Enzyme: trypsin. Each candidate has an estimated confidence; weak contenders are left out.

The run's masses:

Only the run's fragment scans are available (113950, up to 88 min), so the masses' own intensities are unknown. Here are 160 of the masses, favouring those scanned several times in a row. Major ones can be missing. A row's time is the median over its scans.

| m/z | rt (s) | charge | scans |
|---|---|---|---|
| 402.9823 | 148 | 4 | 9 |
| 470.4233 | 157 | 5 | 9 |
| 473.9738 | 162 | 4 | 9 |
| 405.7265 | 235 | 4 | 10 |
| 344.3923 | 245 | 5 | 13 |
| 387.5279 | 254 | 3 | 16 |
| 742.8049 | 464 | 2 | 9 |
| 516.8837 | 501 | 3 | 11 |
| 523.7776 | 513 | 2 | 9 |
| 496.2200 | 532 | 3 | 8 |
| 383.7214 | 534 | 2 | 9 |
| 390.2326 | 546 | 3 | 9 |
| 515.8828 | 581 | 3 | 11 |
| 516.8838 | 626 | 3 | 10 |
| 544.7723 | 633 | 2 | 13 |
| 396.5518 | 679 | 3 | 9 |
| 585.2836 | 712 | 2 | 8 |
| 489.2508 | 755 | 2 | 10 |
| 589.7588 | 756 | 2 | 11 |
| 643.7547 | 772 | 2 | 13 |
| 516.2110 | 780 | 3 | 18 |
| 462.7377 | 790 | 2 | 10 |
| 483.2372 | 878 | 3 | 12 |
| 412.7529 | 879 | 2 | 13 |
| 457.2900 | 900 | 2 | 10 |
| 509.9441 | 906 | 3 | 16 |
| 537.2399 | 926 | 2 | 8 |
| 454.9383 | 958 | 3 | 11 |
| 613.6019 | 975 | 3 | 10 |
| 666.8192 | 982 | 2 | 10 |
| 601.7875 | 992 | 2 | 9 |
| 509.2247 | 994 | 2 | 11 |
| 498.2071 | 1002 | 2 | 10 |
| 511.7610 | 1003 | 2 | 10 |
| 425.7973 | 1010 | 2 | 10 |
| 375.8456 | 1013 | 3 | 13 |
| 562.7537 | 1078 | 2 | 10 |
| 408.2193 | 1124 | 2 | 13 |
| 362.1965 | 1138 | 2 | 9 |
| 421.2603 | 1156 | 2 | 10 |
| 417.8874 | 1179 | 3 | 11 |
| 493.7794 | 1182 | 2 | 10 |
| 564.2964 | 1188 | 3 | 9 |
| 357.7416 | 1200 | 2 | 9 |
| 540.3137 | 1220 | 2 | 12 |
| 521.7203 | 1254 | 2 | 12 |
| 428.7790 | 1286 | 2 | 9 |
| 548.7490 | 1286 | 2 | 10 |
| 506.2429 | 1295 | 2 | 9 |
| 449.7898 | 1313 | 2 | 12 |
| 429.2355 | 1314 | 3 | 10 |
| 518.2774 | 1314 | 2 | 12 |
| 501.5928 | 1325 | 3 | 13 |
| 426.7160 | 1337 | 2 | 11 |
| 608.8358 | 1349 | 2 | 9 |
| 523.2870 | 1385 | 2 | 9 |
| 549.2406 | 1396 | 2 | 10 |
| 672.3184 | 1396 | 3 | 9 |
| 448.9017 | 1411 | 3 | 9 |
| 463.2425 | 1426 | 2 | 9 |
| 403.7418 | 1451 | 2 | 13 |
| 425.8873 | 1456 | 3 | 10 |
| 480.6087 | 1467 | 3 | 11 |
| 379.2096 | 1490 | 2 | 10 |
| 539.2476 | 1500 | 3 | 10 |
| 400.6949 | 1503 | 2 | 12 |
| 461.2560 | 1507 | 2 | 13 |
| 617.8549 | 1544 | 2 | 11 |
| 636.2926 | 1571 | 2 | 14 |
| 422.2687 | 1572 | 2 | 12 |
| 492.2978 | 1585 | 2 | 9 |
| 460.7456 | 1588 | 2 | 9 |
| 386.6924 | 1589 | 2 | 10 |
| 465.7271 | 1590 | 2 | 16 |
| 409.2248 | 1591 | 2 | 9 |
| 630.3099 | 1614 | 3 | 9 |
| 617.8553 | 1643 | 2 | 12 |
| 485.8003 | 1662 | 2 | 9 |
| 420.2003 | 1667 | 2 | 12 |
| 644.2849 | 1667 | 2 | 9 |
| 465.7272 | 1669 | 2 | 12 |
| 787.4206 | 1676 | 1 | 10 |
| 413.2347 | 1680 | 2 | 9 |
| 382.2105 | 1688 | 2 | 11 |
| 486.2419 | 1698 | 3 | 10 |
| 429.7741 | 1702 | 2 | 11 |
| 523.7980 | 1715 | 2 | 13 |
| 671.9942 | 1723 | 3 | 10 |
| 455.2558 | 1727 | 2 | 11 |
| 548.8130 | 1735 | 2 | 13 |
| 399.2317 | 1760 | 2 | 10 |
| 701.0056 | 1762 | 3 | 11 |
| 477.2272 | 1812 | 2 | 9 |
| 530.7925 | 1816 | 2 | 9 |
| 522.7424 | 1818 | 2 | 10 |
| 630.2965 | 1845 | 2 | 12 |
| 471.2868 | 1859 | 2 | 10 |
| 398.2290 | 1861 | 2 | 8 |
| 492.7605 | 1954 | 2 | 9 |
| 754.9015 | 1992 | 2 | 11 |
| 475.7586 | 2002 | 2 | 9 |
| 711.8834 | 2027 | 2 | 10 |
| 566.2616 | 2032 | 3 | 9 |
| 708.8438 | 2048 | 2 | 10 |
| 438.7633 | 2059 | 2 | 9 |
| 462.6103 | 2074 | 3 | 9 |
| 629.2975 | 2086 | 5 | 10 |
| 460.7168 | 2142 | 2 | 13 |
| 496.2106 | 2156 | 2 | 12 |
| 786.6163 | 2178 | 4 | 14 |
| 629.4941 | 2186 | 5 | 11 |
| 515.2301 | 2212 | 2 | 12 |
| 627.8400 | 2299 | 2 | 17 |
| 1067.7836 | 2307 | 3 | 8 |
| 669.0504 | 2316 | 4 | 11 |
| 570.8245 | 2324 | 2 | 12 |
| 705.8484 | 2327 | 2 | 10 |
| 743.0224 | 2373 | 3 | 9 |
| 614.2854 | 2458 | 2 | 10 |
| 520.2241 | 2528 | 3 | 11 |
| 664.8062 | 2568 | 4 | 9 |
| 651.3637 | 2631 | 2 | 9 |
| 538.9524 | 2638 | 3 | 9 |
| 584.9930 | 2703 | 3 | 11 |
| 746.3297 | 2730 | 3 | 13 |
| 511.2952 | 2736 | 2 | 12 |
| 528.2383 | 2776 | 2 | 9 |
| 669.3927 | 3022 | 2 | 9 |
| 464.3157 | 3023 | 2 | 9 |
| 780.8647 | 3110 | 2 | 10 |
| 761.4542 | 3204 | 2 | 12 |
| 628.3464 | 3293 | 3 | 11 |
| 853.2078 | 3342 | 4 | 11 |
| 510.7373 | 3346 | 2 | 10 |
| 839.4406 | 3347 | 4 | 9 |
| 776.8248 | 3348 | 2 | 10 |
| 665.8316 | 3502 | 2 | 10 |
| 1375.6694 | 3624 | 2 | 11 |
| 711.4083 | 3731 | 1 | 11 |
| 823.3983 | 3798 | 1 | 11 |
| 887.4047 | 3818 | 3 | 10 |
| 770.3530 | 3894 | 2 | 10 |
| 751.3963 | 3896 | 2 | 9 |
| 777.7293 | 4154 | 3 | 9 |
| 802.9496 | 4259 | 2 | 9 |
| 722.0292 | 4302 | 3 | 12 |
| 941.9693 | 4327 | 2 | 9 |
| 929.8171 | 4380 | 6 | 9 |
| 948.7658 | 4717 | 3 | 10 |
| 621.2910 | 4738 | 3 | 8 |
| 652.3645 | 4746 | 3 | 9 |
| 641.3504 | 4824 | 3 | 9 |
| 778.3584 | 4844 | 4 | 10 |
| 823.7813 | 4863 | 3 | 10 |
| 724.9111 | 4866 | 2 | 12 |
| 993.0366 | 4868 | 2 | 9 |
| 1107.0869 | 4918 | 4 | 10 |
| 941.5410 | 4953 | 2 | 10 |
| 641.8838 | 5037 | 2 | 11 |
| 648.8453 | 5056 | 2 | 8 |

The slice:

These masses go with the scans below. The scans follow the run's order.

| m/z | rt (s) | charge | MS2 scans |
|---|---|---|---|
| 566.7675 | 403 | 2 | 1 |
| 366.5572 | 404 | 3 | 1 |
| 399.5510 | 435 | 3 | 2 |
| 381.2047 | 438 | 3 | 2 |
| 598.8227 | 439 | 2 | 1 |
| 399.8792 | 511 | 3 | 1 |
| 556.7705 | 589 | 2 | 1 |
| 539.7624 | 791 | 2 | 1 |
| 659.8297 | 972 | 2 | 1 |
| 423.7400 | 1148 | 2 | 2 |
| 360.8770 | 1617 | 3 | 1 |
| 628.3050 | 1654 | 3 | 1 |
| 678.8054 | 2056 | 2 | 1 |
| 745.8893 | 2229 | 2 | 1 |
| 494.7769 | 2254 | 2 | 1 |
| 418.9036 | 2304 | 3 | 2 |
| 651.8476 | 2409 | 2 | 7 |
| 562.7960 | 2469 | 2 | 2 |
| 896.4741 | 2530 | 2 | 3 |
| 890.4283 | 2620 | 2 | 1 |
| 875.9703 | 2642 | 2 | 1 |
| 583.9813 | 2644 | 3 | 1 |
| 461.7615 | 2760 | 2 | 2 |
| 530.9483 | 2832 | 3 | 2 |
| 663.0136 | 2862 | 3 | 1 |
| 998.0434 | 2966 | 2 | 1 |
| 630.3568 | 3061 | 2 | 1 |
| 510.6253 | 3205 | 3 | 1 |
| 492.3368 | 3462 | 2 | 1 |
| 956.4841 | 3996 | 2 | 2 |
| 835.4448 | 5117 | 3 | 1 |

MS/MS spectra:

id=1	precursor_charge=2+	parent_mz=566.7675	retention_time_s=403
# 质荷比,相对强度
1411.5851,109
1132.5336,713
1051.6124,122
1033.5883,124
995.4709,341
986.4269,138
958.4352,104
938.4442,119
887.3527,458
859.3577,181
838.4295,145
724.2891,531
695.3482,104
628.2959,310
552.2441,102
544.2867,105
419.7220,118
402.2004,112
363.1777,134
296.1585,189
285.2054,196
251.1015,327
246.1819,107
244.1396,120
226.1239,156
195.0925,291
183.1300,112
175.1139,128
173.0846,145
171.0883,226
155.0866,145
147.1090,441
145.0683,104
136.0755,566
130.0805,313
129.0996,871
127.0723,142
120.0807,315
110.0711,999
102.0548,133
ID: HGLEDGDYVK
Confidence: very high, 99%
Peak labels: imm(E) (102.05), imm(H) (110.07), imm(Y) (136.08), y2 (246.18), b5 (552.24), b7 (724.29), a8 (859.36), b8 (887.35), y8 (938.44), a9 (958.44), b9 (986.43), y9 (995.47), precursor (1132.53)

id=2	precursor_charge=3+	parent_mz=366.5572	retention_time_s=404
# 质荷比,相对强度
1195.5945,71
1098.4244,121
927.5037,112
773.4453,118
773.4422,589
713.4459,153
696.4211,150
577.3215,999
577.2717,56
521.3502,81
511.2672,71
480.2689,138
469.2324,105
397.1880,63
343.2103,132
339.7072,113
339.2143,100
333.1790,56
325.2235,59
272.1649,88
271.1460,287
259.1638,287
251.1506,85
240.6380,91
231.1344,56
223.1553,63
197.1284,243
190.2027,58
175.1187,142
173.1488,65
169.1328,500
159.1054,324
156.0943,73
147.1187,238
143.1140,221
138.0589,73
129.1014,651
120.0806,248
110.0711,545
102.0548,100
ID: KPVPVPHAPR
Confidence: very high, 99%
Peak labels: imm(H) (110.07), y1 (175.12), y4^2 (240.64), b3 (325.22), y3 (343.21), y4 (480.27), b5 (521.35), y5 (577.32), y7 (773.44)

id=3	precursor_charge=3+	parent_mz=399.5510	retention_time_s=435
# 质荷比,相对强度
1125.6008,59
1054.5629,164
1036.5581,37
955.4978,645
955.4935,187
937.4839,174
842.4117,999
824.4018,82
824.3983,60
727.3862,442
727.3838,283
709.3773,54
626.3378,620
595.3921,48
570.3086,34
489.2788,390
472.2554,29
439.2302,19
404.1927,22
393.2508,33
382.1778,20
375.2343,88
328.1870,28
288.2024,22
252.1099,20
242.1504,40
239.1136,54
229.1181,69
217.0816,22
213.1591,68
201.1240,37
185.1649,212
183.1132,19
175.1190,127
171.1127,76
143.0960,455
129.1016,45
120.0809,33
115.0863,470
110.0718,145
ID: AAVLDTHNSLR
Confidence: very high, 99%
Peak labels: imm(H) (110.07), a2 (115.09), internal AV (171.11), y1 (175.12), internal SL-18 (183.11), internal VL-28 (185.16), internal SL (201.12), internal VL (213.16), internal DT (217.08), internal LD (229.12), internal TH (239.11), b3 (242.15), internal HN (252.11), y2 (288.20), internal VLD (328.19), y3 (375.23), y4-17 (472.26), y4 (489.28), y5 (626.34), y6-18 (709.38), y6 (727.38), y7-18 (824.40), y7 (842.41), y8-18 (937.48), y8 (955.49), y9-18 (1036.56), y9 (1054.56), y10 (1125.60)

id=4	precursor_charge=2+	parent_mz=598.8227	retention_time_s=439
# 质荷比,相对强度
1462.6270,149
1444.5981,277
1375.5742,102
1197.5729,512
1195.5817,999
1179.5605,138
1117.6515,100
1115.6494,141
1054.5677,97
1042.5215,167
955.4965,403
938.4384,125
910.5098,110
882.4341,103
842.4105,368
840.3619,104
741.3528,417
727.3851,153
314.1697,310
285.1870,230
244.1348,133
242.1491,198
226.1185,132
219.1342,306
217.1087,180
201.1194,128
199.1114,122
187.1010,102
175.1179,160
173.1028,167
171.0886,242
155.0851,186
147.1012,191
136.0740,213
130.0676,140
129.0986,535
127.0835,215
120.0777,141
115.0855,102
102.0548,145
Same neutral mass as scan 3, in a different charge state and at about the same time. Recurring here: that scan's b3, y1, y6, y7, y8 and y9.
ID: AAVLDTHNSLR
Confidence: very high, 99%
Peak labels: a2 (115.09), y1 (175.12), b3 (242.15), y6 (727.39), y7 (842.41), y8 (955.50), y9 (1054.57)

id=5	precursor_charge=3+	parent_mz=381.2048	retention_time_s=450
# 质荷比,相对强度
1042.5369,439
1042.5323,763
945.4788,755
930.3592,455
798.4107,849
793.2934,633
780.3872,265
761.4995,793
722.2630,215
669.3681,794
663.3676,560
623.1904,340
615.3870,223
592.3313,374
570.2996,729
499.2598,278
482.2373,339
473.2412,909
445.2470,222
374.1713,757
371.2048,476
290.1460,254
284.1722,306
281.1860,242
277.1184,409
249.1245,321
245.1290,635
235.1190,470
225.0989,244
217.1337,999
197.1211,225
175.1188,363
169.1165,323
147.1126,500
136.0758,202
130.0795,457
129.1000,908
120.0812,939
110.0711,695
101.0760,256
ID: VPFEVAQSHK
Confidence: very high, 99%
Peak labels: imm(H) (110.07), imm(F) (120.08), y1 (147.11), internal PF-28 (217.13), internal SH (225.10), internal PF (245.13), internal FE-28 (249.12), internal FE (277.12), y2 (284.17), y3 (371.20), internal PFE (374.17), a4 (445.25), b4 (473.24), y4-17 (482.24), y4 (499.26), y5 (570.30), y6 (669.37), y7 (798.41), y8 (945.48), y9 (1042.53)

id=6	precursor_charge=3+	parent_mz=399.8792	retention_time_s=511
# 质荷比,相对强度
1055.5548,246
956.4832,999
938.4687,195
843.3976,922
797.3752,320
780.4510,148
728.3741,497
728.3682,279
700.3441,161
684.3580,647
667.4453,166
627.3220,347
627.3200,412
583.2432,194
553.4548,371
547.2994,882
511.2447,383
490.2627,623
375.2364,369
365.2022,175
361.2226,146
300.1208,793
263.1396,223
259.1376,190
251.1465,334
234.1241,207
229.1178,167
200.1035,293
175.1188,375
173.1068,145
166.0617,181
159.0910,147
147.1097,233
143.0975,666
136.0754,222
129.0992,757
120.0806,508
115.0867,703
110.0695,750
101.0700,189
Relative to scan 3, this peptide measures about 0.98 Da heavier. The peaks in common include that scan's y1 and y3. Moved by the same mass: scan 3's y4 to 490.26, y5 to 627.32, y6 to 728.37, y7 to 843.40, y8 to 956.48.
ID: AAVLDTHN(+0.98)SLR
Confidence: very high, 99%
Peak labels: imm(H) (110.07), a2 (115.09), y1 (175.12), y3 (375.24), y4 (490.26), y5 (627.32), y6 (728.37), y7 (843.40), y8-18 (938.47), y8 (956.48), y9 (1055.55)

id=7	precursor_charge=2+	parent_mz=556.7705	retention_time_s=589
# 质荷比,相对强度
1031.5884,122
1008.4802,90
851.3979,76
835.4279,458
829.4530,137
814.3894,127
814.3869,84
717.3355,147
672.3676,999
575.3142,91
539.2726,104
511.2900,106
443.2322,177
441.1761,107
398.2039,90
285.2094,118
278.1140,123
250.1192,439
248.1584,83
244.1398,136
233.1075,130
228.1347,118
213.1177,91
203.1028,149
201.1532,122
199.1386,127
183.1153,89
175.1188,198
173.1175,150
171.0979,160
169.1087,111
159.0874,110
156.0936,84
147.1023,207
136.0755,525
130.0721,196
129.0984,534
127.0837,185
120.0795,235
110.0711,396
ID: NYYPVETAR
Confidence: very high, 98%
Peak labels: imm(Y) (136.08), y1 (175.12), a2 (250.12), b2 (278.11), b3 (441.18), y5 (575.31), y6 (672.37), y7 (835.43)

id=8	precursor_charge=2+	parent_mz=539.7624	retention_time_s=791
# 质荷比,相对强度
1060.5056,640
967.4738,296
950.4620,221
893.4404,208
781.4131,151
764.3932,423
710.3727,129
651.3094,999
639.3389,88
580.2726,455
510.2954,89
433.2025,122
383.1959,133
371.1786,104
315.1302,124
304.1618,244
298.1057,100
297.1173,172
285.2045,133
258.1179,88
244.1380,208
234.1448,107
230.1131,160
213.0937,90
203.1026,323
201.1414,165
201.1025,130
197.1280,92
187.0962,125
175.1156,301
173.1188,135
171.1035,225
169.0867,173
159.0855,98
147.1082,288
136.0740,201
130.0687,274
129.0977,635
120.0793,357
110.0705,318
ID: QGEIAFEER
Confidence: very high, 99%
Peak labels: imm(F) (120.08), b3-18 (297.12), b3-17 (298.11), y2 (304.16), b3 (315.13), y3 (433.20), y4 (580.27), y5 (651.31), y6 (764.39), y7 (893.44), y8 (950.46)

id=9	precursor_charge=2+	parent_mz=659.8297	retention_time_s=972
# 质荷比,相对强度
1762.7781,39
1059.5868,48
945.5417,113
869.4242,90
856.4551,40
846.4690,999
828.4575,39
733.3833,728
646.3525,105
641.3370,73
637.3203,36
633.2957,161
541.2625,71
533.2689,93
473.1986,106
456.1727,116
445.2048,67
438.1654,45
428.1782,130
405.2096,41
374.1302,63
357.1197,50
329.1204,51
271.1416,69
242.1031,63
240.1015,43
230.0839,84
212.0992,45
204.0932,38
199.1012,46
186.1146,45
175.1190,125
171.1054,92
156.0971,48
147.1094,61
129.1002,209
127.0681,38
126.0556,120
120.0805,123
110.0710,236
ID: GSDNVISIQTER
Confidence: high, 90%
Peak labels: y1 (175.12), b4 (374.13), y3 (405.21), a5 (445.20), b5-17 (456.17), b5 (473.20), y4 (533.27), y5 (646.35), y6 (733.38), y7-18 (828.46), y7 (846.47), y8 (945.54), y9 (1059.59)

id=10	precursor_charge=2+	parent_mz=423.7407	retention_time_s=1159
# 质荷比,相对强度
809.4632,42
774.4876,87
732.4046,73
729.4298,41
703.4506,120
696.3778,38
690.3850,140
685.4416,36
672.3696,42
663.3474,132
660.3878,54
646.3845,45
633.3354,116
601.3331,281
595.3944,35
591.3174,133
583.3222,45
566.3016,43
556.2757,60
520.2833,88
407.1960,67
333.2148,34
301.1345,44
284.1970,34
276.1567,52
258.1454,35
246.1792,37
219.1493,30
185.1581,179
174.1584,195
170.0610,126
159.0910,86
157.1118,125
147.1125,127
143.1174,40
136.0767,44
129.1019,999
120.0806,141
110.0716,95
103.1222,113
ID: GVVALMEK
Confidence: very high, 99%
Peak labels: a2 (129.10), y1 (147.11), y2-18 (258.15), y2 (276.16), internal VAL (284.20), y3 (407.20), y4 (520.28), y5 (591.32), y6-18 (672.37), y6 (690.39)

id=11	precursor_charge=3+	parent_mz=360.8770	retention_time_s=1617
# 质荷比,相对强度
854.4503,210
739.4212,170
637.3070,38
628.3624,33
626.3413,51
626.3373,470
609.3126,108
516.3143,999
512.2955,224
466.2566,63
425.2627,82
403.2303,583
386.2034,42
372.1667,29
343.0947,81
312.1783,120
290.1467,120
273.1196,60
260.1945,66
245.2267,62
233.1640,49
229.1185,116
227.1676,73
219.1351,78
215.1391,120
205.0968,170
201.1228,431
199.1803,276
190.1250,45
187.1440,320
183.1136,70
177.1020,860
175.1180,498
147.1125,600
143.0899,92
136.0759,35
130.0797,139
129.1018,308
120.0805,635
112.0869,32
ID: LLDLNSLHR
Confidence: very high, 99%
Peak labels: imm(R-17) (112.09), y1 (175.12), a2 (199.18), y2 (312.18), y3 (425.26), y4 (512.30), y5-17 (609.31), y5 (626.34), y6 (739.42), y7 (854.45)

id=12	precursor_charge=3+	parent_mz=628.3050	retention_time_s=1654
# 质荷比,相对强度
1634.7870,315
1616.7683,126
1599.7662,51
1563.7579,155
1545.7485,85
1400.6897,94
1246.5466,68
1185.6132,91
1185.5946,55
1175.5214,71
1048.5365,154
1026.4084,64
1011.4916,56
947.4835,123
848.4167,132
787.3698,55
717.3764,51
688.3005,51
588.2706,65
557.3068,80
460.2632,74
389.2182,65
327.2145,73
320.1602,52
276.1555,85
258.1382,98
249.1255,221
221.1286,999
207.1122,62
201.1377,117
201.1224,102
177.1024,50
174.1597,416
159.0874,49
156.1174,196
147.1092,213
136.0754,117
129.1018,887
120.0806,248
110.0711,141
ID: TFAYTNHTVMQEALEK
Confidence: very high, 99%
Peak labels: imm(H) (110.07), imm(F) (120.08), y1-18 (129.10), imm(Y) (136.08), internal TV (201.12), a2 (221.13), b2 (249.13), y2 (276.16), b3 (320.16), y6 (717.38), y7 (848.42), y8 (947.48), y9 (1048.54), y10 (1185.59), y12 (1400.69), y13-18 (1545.75), y13 (1563.76), y14-18 (1616.77), y14 (1634.79)

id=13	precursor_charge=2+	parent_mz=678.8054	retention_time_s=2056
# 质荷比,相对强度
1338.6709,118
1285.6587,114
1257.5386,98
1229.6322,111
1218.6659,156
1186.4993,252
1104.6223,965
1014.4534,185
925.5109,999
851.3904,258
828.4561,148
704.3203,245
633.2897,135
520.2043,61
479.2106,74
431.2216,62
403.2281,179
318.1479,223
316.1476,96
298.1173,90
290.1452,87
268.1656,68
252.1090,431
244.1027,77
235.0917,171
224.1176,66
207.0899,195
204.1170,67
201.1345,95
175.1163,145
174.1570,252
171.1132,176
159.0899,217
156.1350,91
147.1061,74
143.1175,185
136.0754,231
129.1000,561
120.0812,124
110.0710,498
ID: VAGDYFALDDDR
Confidence: very high, 99%
Peak labels: imm(F) (120.08), imm(Y) (136.08), a2 (143.12), b2 (171.11), y1 (175.12), y2 (290.15), y4 (520.20), y5 (633.29), y6 (704.32), y7 (851.39), y8 (1014.45), y10 (1186.50), y11 (1257.54)

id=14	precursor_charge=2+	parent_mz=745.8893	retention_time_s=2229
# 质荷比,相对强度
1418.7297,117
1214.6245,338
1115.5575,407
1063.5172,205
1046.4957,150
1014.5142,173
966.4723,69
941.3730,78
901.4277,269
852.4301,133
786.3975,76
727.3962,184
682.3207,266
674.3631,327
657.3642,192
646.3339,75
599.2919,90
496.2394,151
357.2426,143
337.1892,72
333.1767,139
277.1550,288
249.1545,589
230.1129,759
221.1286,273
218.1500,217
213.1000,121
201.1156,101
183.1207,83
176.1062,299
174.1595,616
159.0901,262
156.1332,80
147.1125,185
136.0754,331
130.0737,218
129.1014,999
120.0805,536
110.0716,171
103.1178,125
ID: YIVTLDEEGNPIK
Confidence: very high, 99%
Peak labels: y1-18 (129.10), imm(Y) (136.08), y1 (147.11), b2 (277.16), y6 (657.36), y7 (786.40), y8 (901.43), y9 (1014.51), y10 (1115.56), y11 (1214.62)

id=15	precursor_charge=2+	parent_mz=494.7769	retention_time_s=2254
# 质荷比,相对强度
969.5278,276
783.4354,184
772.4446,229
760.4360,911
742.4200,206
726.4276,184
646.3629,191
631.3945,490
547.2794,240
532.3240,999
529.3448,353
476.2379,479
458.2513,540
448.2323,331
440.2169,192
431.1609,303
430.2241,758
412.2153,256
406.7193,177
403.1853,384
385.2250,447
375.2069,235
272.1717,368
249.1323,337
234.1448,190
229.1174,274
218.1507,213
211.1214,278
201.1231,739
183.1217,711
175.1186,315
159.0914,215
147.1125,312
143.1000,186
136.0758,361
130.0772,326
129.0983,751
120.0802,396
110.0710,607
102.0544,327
ID: EVEVFLPR
Confidence: very high, 99%
Peak labels: a1 (102.05), imm(F) (120.08), y1 (175.12), a2 (201.12), b2 (229.12), y2 (272.17), y4 (532.32), y5 (631.39), y6-18 (742.42), y6 (760.44)

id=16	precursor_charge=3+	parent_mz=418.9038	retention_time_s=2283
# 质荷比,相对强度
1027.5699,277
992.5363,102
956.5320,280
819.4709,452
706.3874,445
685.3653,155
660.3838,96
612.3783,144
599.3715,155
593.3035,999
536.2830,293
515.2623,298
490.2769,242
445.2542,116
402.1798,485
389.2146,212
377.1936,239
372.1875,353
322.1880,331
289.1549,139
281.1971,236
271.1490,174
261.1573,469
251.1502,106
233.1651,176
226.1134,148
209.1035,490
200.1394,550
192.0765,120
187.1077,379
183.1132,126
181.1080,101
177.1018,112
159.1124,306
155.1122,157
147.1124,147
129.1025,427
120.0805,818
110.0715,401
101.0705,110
ID: NLAHLLGFQNK
Confidence: very high, 99%
Peak labels: imm(Q) (101.07), imm(H) (110.07), imm(F) (120.08), y1-18 (129.10), y1 (147.11), internal AH-28 (181.11), a2 (200.14), internal AH (209.10), internal HL (251.15), y2 (261.16), internal LAH (322.19), y3-17 (372.19), y3 (389.21), y4 (536.28), y5 (593.30), y6 (706.39), y7 (819.47), y8 (956.53), y9 (1027.57)

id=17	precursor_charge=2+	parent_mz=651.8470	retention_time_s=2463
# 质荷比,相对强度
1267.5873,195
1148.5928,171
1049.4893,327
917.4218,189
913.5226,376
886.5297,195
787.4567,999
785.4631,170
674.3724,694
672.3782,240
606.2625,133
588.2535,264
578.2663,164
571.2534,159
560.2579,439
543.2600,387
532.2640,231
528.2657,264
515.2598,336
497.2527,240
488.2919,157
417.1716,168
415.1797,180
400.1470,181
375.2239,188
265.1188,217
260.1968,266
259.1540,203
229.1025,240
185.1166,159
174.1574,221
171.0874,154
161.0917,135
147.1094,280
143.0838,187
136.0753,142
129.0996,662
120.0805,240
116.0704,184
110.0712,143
ID: STNNVIGEIDIK
Confidence: high, 90%
Peak labels: a2 (161.09), y2 (260.20), y3 (375.22), b4-17 (400.15), internal GEID (415.18), b4 (417.17), y6 (674.37), y7 (787.46), y8 (886.53)

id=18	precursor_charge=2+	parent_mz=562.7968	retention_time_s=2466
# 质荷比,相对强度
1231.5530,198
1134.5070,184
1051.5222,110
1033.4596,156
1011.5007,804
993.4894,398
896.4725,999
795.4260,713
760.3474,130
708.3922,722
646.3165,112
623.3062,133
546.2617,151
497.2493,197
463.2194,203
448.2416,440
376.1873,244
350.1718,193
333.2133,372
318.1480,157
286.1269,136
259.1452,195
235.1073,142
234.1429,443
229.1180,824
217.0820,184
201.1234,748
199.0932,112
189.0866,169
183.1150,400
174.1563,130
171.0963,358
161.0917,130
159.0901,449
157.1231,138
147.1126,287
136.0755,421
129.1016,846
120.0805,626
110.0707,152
ID: LDTSFLDVSK
Confidence: very high, 99%
Peak labels: imm(F) (120.08), y1-18 (129.10), y1 (147.11), internal TS-28 (161.09), internal TS (189.09), a2 (201.12), internal DT (217.08), b2 (229.12), y2 (234.14), internal SF (235.11), y3 (333.21), internal FLD (376.19), y4 (448.24), internal SFLD (463.22), y9-18^2 (497.25), b5-18 (546.26), y6 (708.39), y7 (795.43), y8 (896.47), y9-18 (993.49), y9 (1011.50)

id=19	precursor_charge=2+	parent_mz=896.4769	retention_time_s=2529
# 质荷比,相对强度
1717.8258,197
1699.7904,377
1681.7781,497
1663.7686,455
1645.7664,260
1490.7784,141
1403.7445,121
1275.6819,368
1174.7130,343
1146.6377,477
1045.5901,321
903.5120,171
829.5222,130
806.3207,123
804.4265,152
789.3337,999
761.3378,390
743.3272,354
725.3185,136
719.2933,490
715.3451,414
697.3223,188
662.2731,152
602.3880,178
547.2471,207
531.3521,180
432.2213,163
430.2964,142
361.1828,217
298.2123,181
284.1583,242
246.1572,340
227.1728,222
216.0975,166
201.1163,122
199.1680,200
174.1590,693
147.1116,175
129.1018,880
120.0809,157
ID: STLSQETSENLATGILK
Confidence: high, 90%
Peak labels: y1-18 (129.10), y1 (147.11), b3-18 (284.16), y4 (430.30), y5 (531.35), y6 (602.39), y8 (829.52), y10 (1045.59), y11 (1146.64), y12 (1275.68), y13 (1403.74), y14 (1490.78)

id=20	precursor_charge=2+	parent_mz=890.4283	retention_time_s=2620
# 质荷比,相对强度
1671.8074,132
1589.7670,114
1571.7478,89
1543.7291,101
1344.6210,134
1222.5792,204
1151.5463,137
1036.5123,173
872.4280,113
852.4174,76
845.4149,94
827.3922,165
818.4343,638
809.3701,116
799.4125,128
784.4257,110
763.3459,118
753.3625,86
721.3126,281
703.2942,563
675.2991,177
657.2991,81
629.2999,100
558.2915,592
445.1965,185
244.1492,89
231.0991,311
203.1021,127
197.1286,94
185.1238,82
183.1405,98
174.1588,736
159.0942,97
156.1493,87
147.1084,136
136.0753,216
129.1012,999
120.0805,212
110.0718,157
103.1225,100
ID: TEVDIADFPAYPADQK
Confidence: high, 90%
Peak labels: imm(F) (120.08), imm(Y) (136.08), a2 (203.10), b2 (231.10), b4 (445.20), y5 (558.29), y8-17 (872.43), y9 (1036.51), y10 (1151.55), b11 (1222.58)

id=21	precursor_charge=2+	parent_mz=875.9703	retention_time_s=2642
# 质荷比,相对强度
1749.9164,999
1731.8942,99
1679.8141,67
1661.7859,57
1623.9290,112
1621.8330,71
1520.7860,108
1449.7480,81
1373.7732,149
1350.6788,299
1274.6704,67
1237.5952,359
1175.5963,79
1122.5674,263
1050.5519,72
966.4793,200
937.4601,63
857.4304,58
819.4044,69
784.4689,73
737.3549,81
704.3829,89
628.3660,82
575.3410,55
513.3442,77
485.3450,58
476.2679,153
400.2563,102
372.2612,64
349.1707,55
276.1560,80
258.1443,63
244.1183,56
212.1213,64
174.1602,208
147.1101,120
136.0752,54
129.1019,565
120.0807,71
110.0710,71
ID: KTAVIDGVFDEVSLEK with an M+1 precursor
Confidence: very high, 99%
Peak labels: imm(F) (120.08), y1-18 (129.10), y2-18 (258.14), y2 (276.16), a4 (372.26), b4 (400.26), y4 (476.27), a5 (485.35), b5 (513.34), y5 (575.34), b6 (628.37), y6 (704.38), y7 (819.40), y8 (966.48), y10 (1122.57), b11 (1175.60), y11 (1237.60), b12 (1274.67), y12 (1350.68), y13 (1449.75), y14 (1520.79), y15 (1621.83)

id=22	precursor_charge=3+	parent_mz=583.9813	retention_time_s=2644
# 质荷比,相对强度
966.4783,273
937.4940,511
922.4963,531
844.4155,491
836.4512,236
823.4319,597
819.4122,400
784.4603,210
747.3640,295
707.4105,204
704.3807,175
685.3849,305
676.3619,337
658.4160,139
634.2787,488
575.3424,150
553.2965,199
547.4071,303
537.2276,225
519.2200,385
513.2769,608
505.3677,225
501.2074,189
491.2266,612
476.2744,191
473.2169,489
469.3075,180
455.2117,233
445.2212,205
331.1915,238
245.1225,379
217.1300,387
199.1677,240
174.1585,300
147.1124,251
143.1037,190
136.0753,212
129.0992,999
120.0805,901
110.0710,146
ID: KTAVIDGVFDEVSLEK
Confidence: high, 90%
Peak labels: imm(F) (120.08), y1 (147.11), y4 (476.27), y5 (575.34), b7 (685.38), y6 (704.38), b8 (784.46), y7 (819.41), y8 (966.48)

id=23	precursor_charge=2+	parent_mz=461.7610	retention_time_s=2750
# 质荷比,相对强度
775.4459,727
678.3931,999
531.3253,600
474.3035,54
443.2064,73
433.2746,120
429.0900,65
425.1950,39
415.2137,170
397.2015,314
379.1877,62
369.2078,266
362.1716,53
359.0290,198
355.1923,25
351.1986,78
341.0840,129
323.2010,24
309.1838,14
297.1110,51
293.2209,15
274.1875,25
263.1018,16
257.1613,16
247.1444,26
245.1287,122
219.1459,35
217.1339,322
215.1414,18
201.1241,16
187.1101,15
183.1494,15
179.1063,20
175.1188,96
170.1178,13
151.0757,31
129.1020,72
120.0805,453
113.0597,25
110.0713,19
ID: FPFGSLVR
Confidence: very high, 99%
Peak labels: imm(F) (120.08), y1 (175.12), internal SL (201.12), a2 (217.13), b2 (245.13), y2-17 (257.16), y2 (274.19), y4 (474.30), y5 (531.33), y6 (678.39), y7 (775.45)

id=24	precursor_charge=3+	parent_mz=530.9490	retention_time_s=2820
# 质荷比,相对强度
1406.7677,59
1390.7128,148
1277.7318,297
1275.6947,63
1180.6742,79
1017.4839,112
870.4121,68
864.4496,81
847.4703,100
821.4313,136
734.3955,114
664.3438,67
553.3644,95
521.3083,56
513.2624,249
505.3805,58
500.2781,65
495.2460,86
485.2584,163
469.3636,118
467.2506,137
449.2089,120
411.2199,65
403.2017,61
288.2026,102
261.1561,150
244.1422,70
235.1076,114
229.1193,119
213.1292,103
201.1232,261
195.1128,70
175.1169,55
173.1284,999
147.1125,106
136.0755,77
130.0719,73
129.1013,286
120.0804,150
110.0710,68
ID: SIDLNNLHYFINK
Confidence: very high, 99%
Peak labels: imm(H) (110.07), imm(F) (120.08), y1-18 (129.10), imm(Y) (136.08), y1 (147.11), a2 (173.13), b2 (201.12), internal ID (229.12), y2 (261.16), y6^2 (411.22), y4 (521.31), y6 (821.43), y10 (1275.69), y11 (1390.71)

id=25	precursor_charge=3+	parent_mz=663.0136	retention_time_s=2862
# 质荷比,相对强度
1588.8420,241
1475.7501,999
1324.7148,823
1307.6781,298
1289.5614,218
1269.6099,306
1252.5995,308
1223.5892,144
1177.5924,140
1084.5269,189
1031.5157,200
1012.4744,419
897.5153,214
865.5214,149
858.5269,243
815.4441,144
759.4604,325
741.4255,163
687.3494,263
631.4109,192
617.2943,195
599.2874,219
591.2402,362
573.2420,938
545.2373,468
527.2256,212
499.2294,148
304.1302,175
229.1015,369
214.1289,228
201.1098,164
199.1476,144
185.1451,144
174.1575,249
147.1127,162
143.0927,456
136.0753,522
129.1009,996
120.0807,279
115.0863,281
ID: GLPMIPTFVTDKPTGQER
Confidence: high, 90%
Peak labels: imm(F) (120.08), y6 (687.35), y7 (815.44), y9 (1031.52), y13 (1475.75), y14 (1588.84)

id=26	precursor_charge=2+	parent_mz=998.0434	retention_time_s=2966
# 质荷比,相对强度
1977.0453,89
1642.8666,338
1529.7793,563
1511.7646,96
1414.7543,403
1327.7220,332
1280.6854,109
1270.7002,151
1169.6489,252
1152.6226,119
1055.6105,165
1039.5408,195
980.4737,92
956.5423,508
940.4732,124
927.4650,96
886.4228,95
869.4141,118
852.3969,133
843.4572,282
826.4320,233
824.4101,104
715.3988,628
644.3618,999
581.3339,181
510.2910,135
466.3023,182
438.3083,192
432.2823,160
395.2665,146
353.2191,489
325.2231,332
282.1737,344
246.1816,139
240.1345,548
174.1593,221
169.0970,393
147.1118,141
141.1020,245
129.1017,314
ID: APALLDSGTNVLQAPDSVVK
Confidence: very high, 99%
Peak labels: y1-18 (129.10), a2 (141.10), y1 (147.11), b2 (169.10), b3 (240.13), y2 (246.18), a4 (325.22), b4 (353.22), internal PALL (395.27), y4 (432.28), a5 (438.31), b5 (466.30), internal PALLD (510.29), b6 (581.33), y6 (644.36), y7 (715.40), b9 (826.43), y8 (843.46), b10 (940.47), y9 (956.54), b11 (1039.54), y10 (1055.61), b12 (1152.62), y11 (1169.65), y12 (1270.70), b13 (1280.69), y13 (1327.72), y14 (1414.75), y15-18 (1511.76), y15 (1529.78), y16 (1642.87)

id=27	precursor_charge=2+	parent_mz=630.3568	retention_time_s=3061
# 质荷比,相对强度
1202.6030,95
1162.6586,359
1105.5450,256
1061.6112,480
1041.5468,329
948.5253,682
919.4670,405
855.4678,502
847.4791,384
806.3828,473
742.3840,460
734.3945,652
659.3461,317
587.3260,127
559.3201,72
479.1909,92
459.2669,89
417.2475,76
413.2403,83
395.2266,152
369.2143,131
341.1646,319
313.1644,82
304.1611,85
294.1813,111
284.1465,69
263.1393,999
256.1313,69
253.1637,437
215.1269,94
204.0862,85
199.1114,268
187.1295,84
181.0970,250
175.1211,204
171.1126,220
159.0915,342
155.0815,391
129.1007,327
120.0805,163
ID: PTLTIFQIGNR
Confidence: very high, 99%
Peak labels: imm(F) (120.08), a2 (171.11), y1 (175.12), b2-18 (181.10), b3-18 (294.18), b4-18 (395.23), b4 (413.24), y4 (459.27), y5 (587.33), y6 (734.39), y7 (847.48), y8 (948.53), y9 (1061.61), y10 (1162.66)

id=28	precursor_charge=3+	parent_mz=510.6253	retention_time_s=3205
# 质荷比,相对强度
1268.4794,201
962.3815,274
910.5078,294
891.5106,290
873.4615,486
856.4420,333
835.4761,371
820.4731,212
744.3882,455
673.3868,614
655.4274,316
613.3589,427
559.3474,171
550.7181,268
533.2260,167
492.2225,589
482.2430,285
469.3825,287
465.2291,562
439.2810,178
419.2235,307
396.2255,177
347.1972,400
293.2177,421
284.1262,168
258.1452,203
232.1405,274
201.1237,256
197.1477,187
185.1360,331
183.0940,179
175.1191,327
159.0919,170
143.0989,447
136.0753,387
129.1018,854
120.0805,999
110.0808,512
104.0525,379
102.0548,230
ID: KELIEMLNLVAEK
Confidence: very high, 99%
Peak labels: imm(E) (102.05), imm(M) (104.05), y1-18 (129.10), b2 (258.15), y3 (347.20), y5 (559.35), b5 (613.36), y6 (673.39), b6 (744.39)

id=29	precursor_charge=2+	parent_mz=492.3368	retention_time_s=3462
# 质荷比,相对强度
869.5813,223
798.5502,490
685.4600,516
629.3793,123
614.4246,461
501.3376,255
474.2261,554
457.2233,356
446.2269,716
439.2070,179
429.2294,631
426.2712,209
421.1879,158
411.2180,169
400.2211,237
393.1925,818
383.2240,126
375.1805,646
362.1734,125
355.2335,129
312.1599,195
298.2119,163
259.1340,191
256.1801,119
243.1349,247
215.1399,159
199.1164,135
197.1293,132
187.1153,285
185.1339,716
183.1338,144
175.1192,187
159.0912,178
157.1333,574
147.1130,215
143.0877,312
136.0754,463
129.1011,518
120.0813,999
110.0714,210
ID: LALALGALIK with an M+1 precursor
Confidence: very high, 99%
Peak labels: y1-18 (129.10), y1 (147.11), a2 (157.13), b3 (298.21), internal LALG (355.23), y5 (501.34), y6 (614.42), y7 (685.46), y8 (798.55), y9 (869.58)

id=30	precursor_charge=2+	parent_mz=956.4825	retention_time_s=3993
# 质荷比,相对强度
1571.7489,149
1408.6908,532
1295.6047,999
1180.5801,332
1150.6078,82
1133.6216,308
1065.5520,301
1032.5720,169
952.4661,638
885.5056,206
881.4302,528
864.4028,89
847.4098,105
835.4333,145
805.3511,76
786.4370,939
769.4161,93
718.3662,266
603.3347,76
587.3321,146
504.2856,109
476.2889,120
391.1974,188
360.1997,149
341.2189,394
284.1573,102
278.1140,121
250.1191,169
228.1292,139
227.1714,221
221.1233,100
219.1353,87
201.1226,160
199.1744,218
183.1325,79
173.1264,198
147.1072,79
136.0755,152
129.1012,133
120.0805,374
ID: ILNYIDDLAYMNIGAGR
Confidence: very high, 99%
Peak labels: imm(Y) (136.08), internal NY-28 (250.12), internal NY (278.11), b3 (341.22), y4 (360.20), internal LNY (391.20), a4 (476.29), b4 (504.29), y6 (587.33), y7 (718.37), y8-17 (864.40), y8 (881.43), y9 (952.47), y10 (1065.55), y11 (1180.58), y12 (1295.60), y13 (1408.69), y14 (1571.75)

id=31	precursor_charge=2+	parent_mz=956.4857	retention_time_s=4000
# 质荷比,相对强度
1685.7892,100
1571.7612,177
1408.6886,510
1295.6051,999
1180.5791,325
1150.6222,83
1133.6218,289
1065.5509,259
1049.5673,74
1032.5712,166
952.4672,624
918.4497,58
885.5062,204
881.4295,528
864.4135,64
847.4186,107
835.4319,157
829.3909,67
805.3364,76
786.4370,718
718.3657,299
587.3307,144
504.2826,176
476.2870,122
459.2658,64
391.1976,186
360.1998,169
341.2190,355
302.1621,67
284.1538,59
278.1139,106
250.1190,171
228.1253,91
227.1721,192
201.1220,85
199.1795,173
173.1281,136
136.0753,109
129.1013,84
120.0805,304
Same precursor as scan 30 and at about the same time. The peaks in common include scan 30's y7, y8, y9, y10, y11, y12, y13 and y14.
ID: ILNYIDDLAYMNIGAGR
Confidence: very high, 99%
Peak labels: imm(Y) (136.08), a2 (199.18), internal NY-28 (250.12), internal NY (278.11), b3 (341.22), y4 (360.20), internal LNY (391.20), a4 (476.29), b4 (504.28), y6 (587.33), y7 (718.37), b7 (847.42), y8 (881.43), y9 (952.47), y10 (1065.55), y11 (1180.58), y12 (1295.61), y13 (1408.69), y14 (1571.76), y15 (1685.79)

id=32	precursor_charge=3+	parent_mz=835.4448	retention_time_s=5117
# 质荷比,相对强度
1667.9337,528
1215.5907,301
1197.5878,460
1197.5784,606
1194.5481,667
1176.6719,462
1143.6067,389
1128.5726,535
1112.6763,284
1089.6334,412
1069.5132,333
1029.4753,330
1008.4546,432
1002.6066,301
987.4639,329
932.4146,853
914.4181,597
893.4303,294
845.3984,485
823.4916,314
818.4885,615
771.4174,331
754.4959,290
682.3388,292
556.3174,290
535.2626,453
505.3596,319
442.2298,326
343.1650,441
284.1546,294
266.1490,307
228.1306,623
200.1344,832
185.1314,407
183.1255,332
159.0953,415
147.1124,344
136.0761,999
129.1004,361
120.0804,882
ID: PSHNVFYSPVSISSALAM(+15.99)VLLGAK
Confidence: high, 90%
Peak labels: imm(F) (120.08), imm(Y) (136.08), y1 (147.11), internal AL (185.13), b5 (535.26), b6 (682.34), y8 (818.49), b7 (845.40), b8-18 (914.42), b8 (932.41), y10 (1002.61), b9 (1029.48), y11 (1089.63), y12-64 (1112.68), y12 (1176.67), b11-18 (1197.58), b11 (1215.59)

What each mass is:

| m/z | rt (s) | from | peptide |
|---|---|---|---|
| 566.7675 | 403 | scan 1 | HGLEDGDYVK |
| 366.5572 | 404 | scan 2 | KPVPVPHAPR |
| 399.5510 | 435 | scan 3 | AAVLDTHNSLR |
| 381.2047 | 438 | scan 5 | VPFEVAQSHK |
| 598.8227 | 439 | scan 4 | AAVLDTHNSLR |
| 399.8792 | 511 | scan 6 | AAVLDTHN(+0.98)SLR |
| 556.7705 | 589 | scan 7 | NYYPVETAR |
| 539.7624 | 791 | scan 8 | QGEIAFEER |
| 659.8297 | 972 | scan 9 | GSDNVISIQTER |
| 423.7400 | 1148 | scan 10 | GVVALMEK |
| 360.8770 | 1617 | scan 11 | LLDLNSLHR |
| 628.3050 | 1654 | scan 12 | TFAYTNHTVMQEALEK |
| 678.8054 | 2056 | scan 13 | VAGDYFALDDDR |
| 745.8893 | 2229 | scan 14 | YIVTLDEEGNPIK |
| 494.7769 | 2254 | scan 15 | EVEVFLPR |
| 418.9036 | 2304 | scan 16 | NLAHLLGFQNK |
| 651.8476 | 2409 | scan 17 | STNNVIGEIDIK |
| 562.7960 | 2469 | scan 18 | LDTSFLDVSK |
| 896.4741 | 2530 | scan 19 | STLSQETSENLATGILK |
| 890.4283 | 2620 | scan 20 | TEVDIADFPAYPADQK |
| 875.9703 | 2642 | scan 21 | KTAVIDGVFDEVSLEK with an M+1 precursor |
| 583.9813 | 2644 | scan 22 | KTAVIDGVFDEVSLEK |
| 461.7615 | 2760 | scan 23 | FPFGSLVR |
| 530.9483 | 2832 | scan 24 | SIDLNNLHYFINK |
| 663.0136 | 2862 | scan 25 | GLPMIPTFVTDKPTGQER |
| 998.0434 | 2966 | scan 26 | APALLDSGTNVLQAPDSVVK |
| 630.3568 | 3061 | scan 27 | PTLTIFQIGNR |
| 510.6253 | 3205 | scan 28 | KELIEMLNLVAEK |
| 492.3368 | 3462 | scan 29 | LALALGALIK with an M+1 precursor |
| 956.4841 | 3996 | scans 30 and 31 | ILNYIDDLAYMNIGAGR |
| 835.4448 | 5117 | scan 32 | PSHNVFYSPVSISSALAM(+15.99)VLLGAK |